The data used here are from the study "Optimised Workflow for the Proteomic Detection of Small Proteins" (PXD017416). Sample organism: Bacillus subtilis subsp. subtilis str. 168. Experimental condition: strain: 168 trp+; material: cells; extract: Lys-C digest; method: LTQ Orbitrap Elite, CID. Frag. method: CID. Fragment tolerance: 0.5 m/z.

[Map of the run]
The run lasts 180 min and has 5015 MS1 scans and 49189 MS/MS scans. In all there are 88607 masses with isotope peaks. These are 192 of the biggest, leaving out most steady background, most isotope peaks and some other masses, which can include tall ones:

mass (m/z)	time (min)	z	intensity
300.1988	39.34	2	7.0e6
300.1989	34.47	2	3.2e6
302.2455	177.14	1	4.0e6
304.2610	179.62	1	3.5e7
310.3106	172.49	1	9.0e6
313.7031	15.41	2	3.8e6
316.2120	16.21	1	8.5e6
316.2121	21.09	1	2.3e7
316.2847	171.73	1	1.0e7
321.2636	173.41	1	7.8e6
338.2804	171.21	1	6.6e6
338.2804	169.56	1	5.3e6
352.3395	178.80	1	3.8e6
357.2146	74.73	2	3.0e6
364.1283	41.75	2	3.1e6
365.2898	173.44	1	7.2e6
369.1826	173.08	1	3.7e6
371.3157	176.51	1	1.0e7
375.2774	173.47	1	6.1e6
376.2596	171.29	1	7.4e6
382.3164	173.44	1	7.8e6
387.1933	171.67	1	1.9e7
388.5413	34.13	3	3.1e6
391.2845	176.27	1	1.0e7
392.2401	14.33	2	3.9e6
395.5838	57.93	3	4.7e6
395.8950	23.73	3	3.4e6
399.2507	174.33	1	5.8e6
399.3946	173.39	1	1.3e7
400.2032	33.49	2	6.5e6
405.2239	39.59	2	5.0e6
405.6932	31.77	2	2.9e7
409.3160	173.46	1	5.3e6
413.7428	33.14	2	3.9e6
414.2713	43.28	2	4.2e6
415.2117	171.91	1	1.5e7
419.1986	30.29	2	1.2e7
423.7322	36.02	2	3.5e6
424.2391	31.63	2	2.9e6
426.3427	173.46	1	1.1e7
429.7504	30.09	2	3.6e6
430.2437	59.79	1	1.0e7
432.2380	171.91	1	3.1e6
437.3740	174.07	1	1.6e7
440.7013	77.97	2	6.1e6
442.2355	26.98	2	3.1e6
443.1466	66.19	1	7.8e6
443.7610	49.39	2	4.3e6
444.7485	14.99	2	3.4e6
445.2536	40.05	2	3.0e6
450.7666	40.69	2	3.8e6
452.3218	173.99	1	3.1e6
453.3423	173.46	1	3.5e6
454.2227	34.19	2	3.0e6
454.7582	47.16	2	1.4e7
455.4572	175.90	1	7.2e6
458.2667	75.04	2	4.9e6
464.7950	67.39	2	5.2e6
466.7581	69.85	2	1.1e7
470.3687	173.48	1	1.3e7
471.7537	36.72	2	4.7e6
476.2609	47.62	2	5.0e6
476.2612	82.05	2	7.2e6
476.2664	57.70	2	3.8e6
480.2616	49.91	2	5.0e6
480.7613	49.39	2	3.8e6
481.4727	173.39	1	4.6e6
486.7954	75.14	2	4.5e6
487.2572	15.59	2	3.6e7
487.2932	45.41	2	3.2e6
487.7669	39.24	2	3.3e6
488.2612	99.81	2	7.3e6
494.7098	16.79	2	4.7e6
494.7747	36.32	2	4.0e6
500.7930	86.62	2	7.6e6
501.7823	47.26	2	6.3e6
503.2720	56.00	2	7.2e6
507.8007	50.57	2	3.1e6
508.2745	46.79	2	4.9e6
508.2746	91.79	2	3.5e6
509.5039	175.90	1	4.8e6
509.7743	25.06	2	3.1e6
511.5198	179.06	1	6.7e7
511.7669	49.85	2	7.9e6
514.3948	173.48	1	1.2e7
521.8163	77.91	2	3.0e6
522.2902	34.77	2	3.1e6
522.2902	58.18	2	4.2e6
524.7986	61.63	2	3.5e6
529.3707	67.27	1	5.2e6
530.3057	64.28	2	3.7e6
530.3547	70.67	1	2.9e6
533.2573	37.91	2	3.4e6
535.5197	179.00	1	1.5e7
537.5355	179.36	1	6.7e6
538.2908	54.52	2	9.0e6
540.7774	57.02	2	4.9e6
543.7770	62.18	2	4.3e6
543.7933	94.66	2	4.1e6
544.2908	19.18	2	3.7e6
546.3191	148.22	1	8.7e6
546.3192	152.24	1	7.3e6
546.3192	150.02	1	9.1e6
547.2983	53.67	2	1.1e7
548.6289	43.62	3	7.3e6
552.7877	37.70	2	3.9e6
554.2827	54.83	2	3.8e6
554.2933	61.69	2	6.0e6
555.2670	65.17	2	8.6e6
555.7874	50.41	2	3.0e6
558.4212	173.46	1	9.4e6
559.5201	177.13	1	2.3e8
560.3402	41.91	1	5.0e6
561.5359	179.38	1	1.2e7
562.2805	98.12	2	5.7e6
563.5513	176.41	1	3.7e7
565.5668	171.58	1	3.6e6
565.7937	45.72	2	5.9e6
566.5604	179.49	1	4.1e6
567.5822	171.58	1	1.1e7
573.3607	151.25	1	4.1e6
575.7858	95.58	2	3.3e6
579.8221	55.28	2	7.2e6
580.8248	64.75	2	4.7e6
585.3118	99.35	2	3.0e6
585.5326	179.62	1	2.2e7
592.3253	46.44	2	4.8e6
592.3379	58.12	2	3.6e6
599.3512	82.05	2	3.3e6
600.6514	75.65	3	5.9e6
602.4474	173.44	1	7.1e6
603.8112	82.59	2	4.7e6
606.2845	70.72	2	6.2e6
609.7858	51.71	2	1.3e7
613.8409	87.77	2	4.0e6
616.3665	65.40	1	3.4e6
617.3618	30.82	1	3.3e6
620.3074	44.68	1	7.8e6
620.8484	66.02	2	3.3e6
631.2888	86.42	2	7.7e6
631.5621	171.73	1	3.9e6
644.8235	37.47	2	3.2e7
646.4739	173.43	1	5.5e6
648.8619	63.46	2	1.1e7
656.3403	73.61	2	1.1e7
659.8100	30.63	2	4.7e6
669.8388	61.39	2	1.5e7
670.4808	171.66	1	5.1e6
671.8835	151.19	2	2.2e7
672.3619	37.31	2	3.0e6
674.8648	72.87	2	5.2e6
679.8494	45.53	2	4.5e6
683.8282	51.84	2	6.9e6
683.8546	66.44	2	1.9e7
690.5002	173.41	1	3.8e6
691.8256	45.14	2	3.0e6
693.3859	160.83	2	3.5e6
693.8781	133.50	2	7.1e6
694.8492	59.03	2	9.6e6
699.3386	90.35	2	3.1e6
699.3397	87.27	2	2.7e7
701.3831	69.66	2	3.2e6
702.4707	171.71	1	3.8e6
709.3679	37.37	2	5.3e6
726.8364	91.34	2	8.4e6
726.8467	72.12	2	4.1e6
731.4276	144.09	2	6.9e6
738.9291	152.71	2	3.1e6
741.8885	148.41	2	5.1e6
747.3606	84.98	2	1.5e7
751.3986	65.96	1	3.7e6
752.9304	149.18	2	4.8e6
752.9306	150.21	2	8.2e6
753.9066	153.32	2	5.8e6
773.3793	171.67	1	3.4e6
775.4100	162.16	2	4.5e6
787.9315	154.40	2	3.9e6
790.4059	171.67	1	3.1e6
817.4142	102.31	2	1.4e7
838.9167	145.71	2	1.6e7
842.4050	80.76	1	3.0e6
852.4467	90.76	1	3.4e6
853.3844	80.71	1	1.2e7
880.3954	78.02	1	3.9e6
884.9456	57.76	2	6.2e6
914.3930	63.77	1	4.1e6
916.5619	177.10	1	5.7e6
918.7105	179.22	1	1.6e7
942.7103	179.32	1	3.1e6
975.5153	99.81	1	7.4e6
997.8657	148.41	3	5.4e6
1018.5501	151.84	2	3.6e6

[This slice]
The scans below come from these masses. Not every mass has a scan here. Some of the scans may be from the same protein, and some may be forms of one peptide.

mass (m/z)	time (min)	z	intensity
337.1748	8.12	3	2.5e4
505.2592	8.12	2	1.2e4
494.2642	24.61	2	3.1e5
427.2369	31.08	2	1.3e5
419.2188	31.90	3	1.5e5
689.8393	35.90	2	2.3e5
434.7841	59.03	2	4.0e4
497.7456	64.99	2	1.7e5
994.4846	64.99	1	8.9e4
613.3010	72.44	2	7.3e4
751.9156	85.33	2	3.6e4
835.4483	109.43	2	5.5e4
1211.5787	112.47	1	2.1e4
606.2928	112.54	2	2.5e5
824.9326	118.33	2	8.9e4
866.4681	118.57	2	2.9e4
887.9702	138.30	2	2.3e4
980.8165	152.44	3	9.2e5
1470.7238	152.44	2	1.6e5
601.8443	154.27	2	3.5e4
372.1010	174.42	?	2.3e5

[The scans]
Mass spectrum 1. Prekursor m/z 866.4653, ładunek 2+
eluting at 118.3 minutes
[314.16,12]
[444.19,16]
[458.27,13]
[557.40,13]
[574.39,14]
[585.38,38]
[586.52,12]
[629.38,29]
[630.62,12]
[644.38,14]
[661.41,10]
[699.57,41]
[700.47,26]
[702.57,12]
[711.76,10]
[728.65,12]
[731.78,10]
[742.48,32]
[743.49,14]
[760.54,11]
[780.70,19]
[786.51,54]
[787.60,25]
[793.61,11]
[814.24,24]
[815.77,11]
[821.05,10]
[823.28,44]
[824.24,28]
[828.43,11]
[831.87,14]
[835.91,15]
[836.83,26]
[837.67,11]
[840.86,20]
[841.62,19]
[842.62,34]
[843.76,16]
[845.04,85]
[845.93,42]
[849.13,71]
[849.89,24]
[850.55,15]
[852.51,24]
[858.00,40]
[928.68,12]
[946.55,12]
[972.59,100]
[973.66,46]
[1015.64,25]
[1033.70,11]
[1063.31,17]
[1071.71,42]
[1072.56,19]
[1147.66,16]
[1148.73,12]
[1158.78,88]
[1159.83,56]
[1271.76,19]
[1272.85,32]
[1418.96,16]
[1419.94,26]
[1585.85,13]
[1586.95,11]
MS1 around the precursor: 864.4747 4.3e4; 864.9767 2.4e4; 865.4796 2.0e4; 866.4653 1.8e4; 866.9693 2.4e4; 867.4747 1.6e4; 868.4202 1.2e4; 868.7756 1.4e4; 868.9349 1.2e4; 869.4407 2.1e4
Best match: NGAAFISVVSSNPDLLK
Match confidence: confident
Peaks accounted for:
314.16 → b4
444.19 → b5-NH3
557.40 → b6-NH3
574.39 → b6
585.38 → y5
586.52 → y5 iso1
644.38 → b7-NH3
661.41 → b7
699.57 → y6
742.48 → b8-H2O
760.54 → b8
786.51 → y7
787.60 → y7 iso1
946.55 → b10
972.59 → y9
973.66 → y9 iso1
1015.64 → b11-H2O
1033.70 → b11
1071.71 → y10
1072.56 → y10 iso1
1147.66 → b12
1148.73 → b12 iso1
1158.78 → y11
1159.83 → y11 iso1
1271.76 → y12
1418.96 → y13
1585.85 → b16
1586.95 → b16 iso1

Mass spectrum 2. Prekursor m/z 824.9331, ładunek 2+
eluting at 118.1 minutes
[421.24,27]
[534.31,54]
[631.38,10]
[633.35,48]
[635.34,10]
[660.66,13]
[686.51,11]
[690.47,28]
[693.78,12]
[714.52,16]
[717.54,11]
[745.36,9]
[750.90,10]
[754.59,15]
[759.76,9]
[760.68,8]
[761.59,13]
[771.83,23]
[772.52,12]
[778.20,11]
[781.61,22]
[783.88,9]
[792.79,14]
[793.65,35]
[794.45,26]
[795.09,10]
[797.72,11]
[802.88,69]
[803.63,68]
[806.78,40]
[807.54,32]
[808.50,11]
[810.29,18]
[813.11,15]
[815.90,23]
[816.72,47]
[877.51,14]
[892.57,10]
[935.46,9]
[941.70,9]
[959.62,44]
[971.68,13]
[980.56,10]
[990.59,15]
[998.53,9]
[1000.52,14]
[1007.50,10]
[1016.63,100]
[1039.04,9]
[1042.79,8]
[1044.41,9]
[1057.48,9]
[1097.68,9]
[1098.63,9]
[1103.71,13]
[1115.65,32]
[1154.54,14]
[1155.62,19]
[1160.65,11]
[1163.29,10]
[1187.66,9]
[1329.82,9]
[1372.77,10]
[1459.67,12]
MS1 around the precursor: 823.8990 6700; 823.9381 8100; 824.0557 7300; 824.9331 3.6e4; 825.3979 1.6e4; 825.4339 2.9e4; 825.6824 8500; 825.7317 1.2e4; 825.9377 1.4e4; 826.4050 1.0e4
Best match: [Carbamyl]-YDVIVGPTTPTPAFK
Match confidence: fairly confident
Peaks accounted for:
421.24 → b3
534.31 → b4
633.35 → b5
690.47 → b6
761.59 → y7
815.90 → precursor-H2O++
959.62 → y9
1016.63 → y10
1097.68 → y11-H2O
1098.63 → y11-NH3
1115.65 → y11
1187.66 → b11

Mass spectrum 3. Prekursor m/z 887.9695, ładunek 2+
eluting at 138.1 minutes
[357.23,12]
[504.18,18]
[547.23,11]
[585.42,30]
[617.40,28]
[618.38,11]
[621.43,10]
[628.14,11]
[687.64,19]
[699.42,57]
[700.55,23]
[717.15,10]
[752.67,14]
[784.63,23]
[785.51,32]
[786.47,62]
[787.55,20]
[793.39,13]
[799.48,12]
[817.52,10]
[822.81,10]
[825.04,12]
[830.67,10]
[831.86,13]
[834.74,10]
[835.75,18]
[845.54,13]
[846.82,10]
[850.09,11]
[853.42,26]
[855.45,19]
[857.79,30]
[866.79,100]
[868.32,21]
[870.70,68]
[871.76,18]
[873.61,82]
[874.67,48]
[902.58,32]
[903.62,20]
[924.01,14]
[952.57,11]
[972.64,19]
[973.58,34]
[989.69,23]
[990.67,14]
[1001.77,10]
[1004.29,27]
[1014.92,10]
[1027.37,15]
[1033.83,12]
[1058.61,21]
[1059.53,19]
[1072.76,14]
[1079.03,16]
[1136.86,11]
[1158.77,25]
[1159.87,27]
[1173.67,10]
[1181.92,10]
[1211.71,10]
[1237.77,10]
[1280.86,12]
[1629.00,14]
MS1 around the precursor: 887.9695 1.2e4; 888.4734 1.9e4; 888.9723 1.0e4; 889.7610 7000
Against scan 1, this peptide measures about 43.01 Da heavier. Shared peaks include that scan's y5, y6, y7, y9 and y11. Shifted by that mass: that scan's b4 to 357.23, b6 to 617.40, b10 to 989.69, b16 to 1629.00.
Best match: [Carbamyl]-NGAAFISVVSSNPDLLK
Match confidence: fairly confident
Peaks accounted for:
357.23 → b4
504.18 → b5
585.42 → y5
617.40 → b6
618.38 → b6 iso1
699.42 → y6
700.55 → y6 iso1
785.51 → b8-H2O
786.47 → y7
787.55 → y7 iso1
873.61 → y8
874.67 → y8 iso1
902.58 → b9
903.62 → b9 iso1
972.64 → y9
989.69 → b10
990.67 → b10 iso1
1058.61 → b11-H2O
1158.77 → y11
1173.67 → b12-NH3
1629.00 → b16

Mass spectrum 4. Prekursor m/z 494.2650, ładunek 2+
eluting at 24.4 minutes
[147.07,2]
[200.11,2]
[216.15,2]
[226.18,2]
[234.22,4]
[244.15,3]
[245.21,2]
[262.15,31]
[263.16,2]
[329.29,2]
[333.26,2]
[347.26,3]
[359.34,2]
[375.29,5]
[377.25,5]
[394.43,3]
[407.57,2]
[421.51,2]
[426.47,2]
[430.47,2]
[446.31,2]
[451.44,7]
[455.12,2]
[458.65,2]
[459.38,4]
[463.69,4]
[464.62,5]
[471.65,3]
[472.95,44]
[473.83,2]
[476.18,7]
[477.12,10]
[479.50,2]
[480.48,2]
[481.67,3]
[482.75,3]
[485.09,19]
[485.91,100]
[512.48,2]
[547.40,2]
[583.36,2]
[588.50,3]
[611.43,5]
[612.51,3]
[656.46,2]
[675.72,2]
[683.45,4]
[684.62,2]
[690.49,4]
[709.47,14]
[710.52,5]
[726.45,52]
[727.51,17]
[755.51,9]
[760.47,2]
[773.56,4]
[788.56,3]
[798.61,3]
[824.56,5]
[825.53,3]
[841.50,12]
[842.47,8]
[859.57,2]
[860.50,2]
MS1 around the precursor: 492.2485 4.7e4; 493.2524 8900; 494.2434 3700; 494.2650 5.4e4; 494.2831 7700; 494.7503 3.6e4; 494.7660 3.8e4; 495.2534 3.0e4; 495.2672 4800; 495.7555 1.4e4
Best match: [Carbamyl]-RIQAVDDK
Match confidence: fairly confident
Peaks accounted for:
147.07 → y1
244.15 → y2-H2O
262.15 → y2
377.25 → y3
485.09 → precursor-H2O++
512.48 → b4
611.43 → b5
612.51 → b5 iso1
709.47 → b6-NH3
710.52 → b6-NH3 iso1
726.45 → b6
727.51 → b6 iso1
788.56 → y7
841.50 → b7
842.47 → b7 iso1

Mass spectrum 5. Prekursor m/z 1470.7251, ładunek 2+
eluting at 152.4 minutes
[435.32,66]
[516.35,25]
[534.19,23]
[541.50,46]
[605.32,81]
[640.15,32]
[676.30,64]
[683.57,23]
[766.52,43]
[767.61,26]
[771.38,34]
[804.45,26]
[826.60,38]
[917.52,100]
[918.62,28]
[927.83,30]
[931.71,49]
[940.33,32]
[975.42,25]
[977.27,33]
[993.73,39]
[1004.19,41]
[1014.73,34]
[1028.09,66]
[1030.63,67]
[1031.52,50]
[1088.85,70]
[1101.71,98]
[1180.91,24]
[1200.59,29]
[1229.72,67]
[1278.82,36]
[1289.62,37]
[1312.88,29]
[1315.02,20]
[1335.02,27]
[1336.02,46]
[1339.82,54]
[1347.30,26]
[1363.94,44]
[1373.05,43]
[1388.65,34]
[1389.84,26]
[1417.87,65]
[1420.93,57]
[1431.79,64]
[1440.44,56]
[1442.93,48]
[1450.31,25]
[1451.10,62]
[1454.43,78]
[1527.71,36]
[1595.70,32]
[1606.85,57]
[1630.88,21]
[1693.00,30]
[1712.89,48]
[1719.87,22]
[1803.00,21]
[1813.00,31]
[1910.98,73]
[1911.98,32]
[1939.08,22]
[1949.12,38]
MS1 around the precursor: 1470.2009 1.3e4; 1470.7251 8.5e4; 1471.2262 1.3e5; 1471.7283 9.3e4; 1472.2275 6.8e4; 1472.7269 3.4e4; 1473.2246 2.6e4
Best match: [Carbamyl]-GYAVGQFNLNNLEFTQAILQAAEEEK
Match confidence: fairly confident
Peaks accounted for:
516.35 → y4-H2O
534.19 → y4
605.32 → y5
676.30 → y6
766.52 → b7
767.61 → b7 iso1
804.45 → y7
917.52 → y8
918.62 → y8 iso1
975.42 → b9-H2O
1030.63 → y9
1031.52 → y9 iso1
1101.71 → y10
1229.72 → y11
1420.93 → y25++
1606.85 → y14
1719.87 → y15
1910.98 → b17
1911.98 → b17 iso1

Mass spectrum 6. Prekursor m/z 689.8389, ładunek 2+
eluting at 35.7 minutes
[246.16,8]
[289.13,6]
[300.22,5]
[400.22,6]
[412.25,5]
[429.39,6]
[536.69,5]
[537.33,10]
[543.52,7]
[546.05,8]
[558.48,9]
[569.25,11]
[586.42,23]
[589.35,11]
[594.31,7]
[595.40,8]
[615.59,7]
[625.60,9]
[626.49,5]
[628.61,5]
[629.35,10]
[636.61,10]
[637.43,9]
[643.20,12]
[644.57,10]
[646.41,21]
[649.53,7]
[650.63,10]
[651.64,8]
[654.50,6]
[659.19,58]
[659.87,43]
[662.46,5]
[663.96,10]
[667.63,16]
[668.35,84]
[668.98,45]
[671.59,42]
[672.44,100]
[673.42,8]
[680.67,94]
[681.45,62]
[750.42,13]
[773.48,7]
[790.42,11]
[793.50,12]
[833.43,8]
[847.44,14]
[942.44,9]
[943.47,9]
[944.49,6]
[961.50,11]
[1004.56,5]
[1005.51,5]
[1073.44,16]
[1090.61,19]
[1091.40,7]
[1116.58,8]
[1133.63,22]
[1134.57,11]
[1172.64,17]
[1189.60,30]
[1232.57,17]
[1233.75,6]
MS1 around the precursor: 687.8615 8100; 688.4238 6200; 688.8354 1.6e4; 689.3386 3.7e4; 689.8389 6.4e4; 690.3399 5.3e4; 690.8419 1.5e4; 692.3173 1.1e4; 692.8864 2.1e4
Best match: no peptide assigned

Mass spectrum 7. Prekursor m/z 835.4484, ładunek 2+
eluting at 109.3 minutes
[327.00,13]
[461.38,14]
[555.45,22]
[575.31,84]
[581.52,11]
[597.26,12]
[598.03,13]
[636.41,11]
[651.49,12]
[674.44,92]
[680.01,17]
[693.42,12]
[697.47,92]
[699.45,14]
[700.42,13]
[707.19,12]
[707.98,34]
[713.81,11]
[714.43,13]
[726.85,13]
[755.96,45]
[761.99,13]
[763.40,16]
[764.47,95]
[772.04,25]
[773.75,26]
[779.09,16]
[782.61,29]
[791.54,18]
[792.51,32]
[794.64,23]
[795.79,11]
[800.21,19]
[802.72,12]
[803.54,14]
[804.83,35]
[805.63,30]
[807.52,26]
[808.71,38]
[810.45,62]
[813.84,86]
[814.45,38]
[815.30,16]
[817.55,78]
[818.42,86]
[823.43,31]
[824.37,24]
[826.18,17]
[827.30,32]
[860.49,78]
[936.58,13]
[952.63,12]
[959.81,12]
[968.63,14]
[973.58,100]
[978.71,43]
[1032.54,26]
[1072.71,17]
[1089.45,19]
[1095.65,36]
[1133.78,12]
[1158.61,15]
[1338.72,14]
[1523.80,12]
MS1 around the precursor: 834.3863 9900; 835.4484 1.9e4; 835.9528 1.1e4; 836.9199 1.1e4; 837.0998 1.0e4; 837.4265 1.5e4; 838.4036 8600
Best match: [Carbamyl]-VINNNVISVVNEQGK
Match confidence: fairly confident
Peaks accounted for:
461.38 → y4
575.31 → y5
674.44 → y6
697.47 → b6
707.98 → y13++
764.47 → y14++
792.51 → b7-H2O
810.45 → b7
827.30 → precursor-NH3++
860.49 → y8
968.63 → a9
973.58 → y9
1072.71 → y10
1095.65 → b10
1338.72 → b12
1523.80 → b14

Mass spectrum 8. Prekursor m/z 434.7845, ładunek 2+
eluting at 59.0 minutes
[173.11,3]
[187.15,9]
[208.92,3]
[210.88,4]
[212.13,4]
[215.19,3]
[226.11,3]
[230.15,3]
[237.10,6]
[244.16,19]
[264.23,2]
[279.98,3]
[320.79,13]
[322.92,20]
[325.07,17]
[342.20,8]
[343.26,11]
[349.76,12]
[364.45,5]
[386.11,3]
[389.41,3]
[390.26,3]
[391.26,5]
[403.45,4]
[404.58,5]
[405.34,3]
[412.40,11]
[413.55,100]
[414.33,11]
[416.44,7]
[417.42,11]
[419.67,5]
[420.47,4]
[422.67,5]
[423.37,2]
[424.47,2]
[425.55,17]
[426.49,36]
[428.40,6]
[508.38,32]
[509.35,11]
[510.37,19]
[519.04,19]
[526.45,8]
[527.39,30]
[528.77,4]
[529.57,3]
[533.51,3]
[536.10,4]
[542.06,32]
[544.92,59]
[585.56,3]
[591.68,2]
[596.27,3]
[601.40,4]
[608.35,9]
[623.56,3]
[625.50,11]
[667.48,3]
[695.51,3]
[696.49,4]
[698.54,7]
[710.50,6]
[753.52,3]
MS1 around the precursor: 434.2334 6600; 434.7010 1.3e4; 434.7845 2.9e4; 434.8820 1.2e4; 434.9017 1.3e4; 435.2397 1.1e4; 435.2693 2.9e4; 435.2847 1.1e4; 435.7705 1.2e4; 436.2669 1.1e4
Best match: GLK[Carbamyl]IAVPK
Match confidence: leaning
Other contenders: [Carbamyl]-GLKIAVPK (doubtful)
Positional isomers that this scan does not fully resolve.
Peaks accounted for, assuming the first:
244.16 → y2
342.20 → b3
343.26 → y3
349.76 → y6++
414.33 → y4
508.38 → b5-H2O
510.37 → y5-NH3
526.45 → b5
527.39 → y5
608.35 → b6-NH3
625.50 → b6
698.54 → y6

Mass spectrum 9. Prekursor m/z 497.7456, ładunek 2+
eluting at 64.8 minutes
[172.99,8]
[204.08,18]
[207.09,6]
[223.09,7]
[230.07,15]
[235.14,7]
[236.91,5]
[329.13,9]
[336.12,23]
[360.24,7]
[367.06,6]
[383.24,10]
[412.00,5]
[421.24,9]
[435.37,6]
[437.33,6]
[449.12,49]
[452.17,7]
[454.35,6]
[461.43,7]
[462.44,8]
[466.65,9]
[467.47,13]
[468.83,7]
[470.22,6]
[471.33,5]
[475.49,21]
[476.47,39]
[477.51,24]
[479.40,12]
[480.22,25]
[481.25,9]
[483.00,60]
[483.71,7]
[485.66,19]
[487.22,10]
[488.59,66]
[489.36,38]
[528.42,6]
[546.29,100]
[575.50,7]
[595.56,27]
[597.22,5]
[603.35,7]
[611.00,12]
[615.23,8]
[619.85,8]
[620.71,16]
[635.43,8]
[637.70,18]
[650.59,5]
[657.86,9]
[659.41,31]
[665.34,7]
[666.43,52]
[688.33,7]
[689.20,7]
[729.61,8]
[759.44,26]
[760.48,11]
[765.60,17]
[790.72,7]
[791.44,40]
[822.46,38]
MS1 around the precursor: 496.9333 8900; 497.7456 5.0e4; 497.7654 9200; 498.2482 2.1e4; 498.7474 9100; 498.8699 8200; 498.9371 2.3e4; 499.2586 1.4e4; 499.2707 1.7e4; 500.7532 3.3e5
Best match: [Carbamyl]-EYLGEGVGK
Match confidence: fairly confident
Peaks accounted for:
172.99 → b1
204.08 → y2
336.12 → b2
360.24 → y4
421.24 → a3
449.12 → b3
488.59 → precursor-H2O++
546.29 → y6
659.41 → y7
791.44 → b7
822.46 → y8

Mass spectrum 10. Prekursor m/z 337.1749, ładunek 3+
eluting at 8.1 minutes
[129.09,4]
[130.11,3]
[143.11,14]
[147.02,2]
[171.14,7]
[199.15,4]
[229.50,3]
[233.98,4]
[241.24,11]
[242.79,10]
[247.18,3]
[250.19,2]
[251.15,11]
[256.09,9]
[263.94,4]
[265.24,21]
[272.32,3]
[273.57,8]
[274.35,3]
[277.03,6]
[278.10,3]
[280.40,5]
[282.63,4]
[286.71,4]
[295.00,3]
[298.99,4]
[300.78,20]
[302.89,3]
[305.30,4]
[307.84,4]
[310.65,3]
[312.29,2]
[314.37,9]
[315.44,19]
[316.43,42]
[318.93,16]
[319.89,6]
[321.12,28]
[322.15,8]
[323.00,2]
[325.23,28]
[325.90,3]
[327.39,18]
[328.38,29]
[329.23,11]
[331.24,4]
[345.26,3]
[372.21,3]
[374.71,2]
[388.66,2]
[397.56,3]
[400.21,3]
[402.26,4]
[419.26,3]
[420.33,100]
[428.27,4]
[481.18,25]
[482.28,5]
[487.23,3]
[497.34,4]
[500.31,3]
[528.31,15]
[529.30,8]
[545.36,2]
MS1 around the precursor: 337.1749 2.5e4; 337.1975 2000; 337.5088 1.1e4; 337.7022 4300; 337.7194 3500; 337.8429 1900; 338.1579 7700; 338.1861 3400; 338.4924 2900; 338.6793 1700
Best match: GLRTTC[Carbamidomethyl]SSK
Match confidence: confident
Peaks accounted for:
143.11 → a2
147.02 → y1
171.14 → b2
241.24 → y4++
265.24 → b5++
321.12 → y3
420.33 → y7++
428.27 → b4
481.18 → y4
482.28 → y4 iso1

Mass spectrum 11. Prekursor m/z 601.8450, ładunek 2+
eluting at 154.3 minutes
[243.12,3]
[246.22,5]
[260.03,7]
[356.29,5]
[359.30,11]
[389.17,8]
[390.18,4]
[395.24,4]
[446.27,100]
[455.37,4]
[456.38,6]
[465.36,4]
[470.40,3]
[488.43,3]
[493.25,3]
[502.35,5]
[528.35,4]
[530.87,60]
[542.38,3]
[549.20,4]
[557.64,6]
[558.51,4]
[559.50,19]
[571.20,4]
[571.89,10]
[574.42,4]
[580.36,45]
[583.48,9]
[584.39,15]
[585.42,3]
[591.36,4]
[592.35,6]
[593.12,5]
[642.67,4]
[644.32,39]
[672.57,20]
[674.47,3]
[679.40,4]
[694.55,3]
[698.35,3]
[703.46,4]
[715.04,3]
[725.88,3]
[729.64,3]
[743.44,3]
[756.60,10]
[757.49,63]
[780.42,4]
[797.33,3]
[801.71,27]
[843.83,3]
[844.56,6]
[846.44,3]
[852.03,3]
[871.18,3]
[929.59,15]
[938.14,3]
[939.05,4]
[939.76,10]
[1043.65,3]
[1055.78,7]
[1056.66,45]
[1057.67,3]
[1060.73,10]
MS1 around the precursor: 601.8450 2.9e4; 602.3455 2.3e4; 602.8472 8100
Best match: [Carbamyl]-VMQEILSIVK
Match confidence: fairly confident
Peaks accounted for:
359.30 → y3
446.27 → y4
530.87 → y9++
542.38 → y5-NH3
559.50 → y5
644.32 → b5
672.57 → y6
757.49 → b6
801.71 → y7
844.56 → b7
929.59 → y8
939.76 → b8-H2O
1043.65 → y9-NH3
1056.66 → b9
1057.67 → b9 iso1
1060.73 → y9

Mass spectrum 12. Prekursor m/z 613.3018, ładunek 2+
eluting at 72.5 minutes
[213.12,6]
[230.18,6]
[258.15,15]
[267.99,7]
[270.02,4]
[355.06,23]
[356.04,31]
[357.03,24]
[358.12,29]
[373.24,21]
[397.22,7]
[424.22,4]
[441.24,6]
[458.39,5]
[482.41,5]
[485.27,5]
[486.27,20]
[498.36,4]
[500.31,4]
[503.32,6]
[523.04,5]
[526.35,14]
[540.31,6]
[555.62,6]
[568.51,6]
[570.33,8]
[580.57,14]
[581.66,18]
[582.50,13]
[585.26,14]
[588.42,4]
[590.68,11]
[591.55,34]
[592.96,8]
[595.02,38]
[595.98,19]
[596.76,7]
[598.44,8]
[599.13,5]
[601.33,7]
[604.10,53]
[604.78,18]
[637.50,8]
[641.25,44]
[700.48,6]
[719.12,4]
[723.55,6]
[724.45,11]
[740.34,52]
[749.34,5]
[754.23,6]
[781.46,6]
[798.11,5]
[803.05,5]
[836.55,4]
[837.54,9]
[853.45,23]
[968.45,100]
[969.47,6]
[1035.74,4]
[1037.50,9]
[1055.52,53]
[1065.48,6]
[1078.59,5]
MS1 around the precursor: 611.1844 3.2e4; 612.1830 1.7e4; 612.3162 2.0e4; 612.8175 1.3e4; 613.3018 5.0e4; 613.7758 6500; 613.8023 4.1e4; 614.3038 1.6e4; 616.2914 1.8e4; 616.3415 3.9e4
Best match: [Carbamidomethyl]-ISDLVDESYK
Match confidence: leaning
Peaks accounted for:
230.18 → a2
258.15 → b2
355.06 → b3-H2O
373.24 → b3
397.22 → y3
458.39 → a4
486.27 → b4
526.35 → y4
585.26 → b5
604.10 → precursor-H2O++
641.25 → y5
700.48 → b6
740.34 → y6
853.45 → y7
968.45 → y8
969.47 → y8 iso1
1037.50 → y9-H2O
1055.52 → y9

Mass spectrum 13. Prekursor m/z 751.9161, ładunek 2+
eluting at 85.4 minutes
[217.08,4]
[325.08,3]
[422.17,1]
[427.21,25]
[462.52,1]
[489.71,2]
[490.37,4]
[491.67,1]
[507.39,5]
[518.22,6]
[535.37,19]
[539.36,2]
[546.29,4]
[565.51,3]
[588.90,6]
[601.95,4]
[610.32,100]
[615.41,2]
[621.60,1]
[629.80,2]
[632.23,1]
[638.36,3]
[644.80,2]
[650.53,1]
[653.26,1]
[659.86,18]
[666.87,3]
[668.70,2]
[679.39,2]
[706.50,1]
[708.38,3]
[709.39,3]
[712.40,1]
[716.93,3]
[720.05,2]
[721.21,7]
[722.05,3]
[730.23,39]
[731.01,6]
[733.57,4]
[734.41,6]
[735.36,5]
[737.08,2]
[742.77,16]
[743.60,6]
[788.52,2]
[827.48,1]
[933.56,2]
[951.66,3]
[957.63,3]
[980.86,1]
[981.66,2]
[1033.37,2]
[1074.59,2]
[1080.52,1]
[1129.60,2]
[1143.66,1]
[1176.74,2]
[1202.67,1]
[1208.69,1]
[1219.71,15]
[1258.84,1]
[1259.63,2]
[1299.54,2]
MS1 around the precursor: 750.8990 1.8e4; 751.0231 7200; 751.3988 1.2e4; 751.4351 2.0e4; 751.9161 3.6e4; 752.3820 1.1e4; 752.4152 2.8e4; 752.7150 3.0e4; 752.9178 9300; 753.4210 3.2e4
Best match: IAVPK[Carbamyl]EYLGEGVGK
Match confidence: tentative
Other contenders: [Carbamyl]-IAVPKEYLGEGVGK (doubtful)
Positional isomers that this scan does not fully resolve.
Peaks accounted for, assuming the first:
535.37 → b5-NH3
546.29 → y6
610.32 → y11++
659.86 → y12++
742.77 → precursor-H2O++
951.66 → y9
957.63 → b8
1219.71 → y11

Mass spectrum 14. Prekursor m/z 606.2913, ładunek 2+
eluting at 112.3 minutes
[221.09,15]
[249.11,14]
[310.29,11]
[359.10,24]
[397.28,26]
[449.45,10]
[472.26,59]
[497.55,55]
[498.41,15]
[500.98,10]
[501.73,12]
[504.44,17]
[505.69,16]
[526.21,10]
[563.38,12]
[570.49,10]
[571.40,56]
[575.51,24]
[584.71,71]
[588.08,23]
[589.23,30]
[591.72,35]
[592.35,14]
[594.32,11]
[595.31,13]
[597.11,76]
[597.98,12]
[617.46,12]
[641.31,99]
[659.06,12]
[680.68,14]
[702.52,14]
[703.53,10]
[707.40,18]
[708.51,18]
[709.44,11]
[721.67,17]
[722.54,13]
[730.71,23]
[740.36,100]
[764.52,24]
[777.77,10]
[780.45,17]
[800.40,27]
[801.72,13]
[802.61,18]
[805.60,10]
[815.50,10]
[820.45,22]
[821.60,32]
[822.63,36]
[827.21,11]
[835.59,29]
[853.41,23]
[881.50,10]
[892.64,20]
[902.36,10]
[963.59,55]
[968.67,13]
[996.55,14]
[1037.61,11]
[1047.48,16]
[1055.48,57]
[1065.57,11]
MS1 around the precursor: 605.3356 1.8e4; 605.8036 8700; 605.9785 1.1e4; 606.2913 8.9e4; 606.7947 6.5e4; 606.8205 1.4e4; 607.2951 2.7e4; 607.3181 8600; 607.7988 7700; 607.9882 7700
Best match: [Carbamyl]-ISDLVDESYK
Match confidence: fairly confident
Peaks accounted for:
310.29 → y2
359.10 → b3
397.28 → y3
472.26 → b4
526.21 → y4
571.40 → b5
597.11 → precursor-H2O++
641.31 → y5
740.36 → y6
815.50 → b7
853.41 → y7
902.36 → b8
1047.48 → b9-H2O
1055.48 → y9
1065.57 → b9

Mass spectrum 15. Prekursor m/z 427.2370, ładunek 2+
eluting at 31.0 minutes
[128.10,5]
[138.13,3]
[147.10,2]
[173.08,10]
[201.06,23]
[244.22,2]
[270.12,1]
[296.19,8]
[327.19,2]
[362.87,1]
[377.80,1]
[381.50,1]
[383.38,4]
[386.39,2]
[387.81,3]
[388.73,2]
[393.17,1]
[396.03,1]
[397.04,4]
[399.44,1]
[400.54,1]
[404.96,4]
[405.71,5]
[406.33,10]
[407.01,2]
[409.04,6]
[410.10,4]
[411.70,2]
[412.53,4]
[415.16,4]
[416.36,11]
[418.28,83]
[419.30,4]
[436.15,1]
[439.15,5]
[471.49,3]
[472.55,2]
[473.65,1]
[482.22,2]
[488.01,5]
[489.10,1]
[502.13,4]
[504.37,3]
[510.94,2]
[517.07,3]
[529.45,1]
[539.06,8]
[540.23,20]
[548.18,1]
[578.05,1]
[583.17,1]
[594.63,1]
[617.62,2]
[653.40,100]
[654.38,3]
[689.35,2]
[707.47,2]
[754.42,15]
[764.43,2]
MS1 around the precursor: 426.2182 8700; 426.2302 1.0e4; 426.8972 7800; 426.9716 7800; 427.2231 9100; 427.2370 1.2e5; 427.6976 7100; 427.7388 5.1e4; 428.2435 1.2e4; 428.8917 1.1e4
Best match: VTITYEK
Match confidence: confident
Peaks accounted for:
147.10 → y1
173.08 → a2
201.06 → b2
296.19 → b3-H2O
327.19 → y5++
415.16 → b4
418.28 → precursor-H2O++
439.15 → y3
540.23 → y4
653.40 → y5
654.38 → y5 iso1
754.42 → y6

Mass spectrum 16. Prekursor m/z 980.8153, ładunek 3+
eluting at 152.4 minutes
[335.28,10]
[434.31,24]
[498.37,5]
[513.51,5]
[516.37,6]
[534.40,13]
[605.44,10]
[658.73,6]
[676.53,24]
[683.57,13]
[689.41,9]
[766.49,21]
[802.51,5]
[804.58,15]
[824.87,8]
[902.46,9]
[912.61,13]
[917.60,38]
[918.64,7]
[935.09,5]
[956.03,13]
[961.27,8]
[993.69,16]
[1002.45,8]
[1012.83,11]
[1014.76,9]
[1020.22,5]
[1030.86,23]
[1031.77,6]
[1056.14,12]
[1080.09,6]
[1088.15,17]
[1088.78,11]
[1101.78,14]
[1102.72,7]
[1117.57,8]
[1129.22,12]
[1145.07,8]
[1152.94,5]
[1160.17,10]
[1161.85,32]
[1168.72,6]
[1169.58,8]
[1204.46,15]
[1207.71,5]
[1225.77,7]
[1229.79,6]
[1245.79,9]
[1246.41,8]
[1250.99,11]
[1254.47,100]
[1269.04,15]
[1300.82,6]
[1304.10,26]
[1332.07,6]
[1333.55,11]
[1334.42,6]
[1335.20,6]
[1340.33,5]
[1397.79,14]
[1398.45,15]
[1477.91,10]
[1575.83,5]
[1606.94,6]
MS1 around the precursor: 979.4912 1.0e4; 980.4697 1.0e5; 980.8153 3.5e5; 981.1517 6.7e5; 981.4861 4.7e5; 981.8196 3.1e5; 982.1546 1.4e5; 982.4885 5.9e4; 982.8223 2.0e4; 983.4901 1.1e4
Same neutral mass as scan 5, in a different charge state and at about the same time. The peaks in common include scan 5's y5, y6, y7, y8, y9, y10, y11 and y14.
Best match: [Carbamyl]-GYAVGQFNLNNLEFTQAILQAAEEEK
Match confidence: leaning
Peaks accounted for:
335.28 → b3
434.31 → b4
516.37 → y4-H2O
534.40 → y4
605.44 → y5
676.53 → y6
766.49 → b7
804.58 → y7
917.60 → y8
918.64 → y8 iso1
956.03 → b17++
993.69 → b9
1012.83 → b18++
1030.86 → y9
1031.77 → y9 iso1
1088.15 → y19++
1101.78 → y10
1102.72 → y10 iso1
1152.94 → y20-H2O++
1161.85 → y20++
1168.72 → b21++
1204.46 → b22++
1225.77 → y21++
1229.79 → y11
1254.47 → y22++
1269.04 → b23++
1304.10 → y23++
1333.55 → b24++
1397.79 → b25++
1477.91 → y13
1606.94 → y14

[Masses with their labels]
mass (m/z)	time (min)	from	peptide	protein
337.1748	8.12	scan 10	GLRTTC[Carbamidomethyl]SSK	gatA
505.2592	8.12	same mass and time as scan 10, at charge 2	GLRTTC[Carbamidomethyl]SSK	gatA
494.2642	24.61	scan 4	[Carbamyl]-RIQAVDDK	gatA
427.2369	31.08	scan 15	VTITYEK	lytA
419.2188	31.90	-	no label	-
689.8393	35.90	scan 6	no label	-
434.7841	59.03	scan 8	GLK[Carbamyl]IAVPK (site uncertain)	gatA
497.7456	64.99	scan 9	[Carbamyl]-EYLGEGVGK	gatA
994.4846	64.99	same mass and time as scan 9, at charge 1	[Carbamyl]-EYLGEGVGK	gatA
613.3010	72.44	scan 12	[Carbamidomethyl]-ISDLVDESYK (uncertain)	gatA, if the peptide is right
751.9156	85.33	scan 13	IAVPK[Carbamyl]EYLGEGVGK (site uncertain)	gatA
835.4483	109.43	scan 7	[Carbamyl]-VINNNVISVVNEQGK	licT
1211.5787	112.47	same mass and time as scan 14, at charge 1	[Carbamyl]-ISDLVDESYK	gatA
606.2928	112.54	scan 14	[Carbamyl]-ISDLVDESYK	gatA
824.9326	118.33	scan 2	[Carbamyl]-YDVIVGPTTPTPAFK	gatA
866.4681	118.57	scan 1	NGAAFISVVSSNPDLLK	ampS
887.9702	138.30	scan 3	[Carbamyl]-NGAAFISVVSSNPDLLK	ampS
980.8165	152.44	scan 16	[Carbamyl]-GYAVGQFNLNNLEFTQAILQAAEEEK (uncertain)	fbaA, if the peptide is right
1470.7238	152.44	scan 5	[Carbamyl]-GYAVGQFNLNNLEFTQAILQAAEEEK	fbaA
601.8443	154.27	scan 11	[Carbamyl]-VMQEILSIVK	licT
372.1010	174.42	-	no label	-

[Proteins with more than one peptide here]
- Scans 2, 4, 8, 9, 10, 13 and 14: 7 peptides of Glutamyl-tRNA(Gln) amidotransferase subunit A (gatA, O06491). These scans cover residues 22-39, 86-94, 258-274 and 396-410 of its 485 residues. Scan 12 may belong here too.
- Scans 7 and 11: 2 peptides of Transcription antiterminator LicT (licT, P39805). These scans cover residues 6-20 and 178-187 of its 277 residues.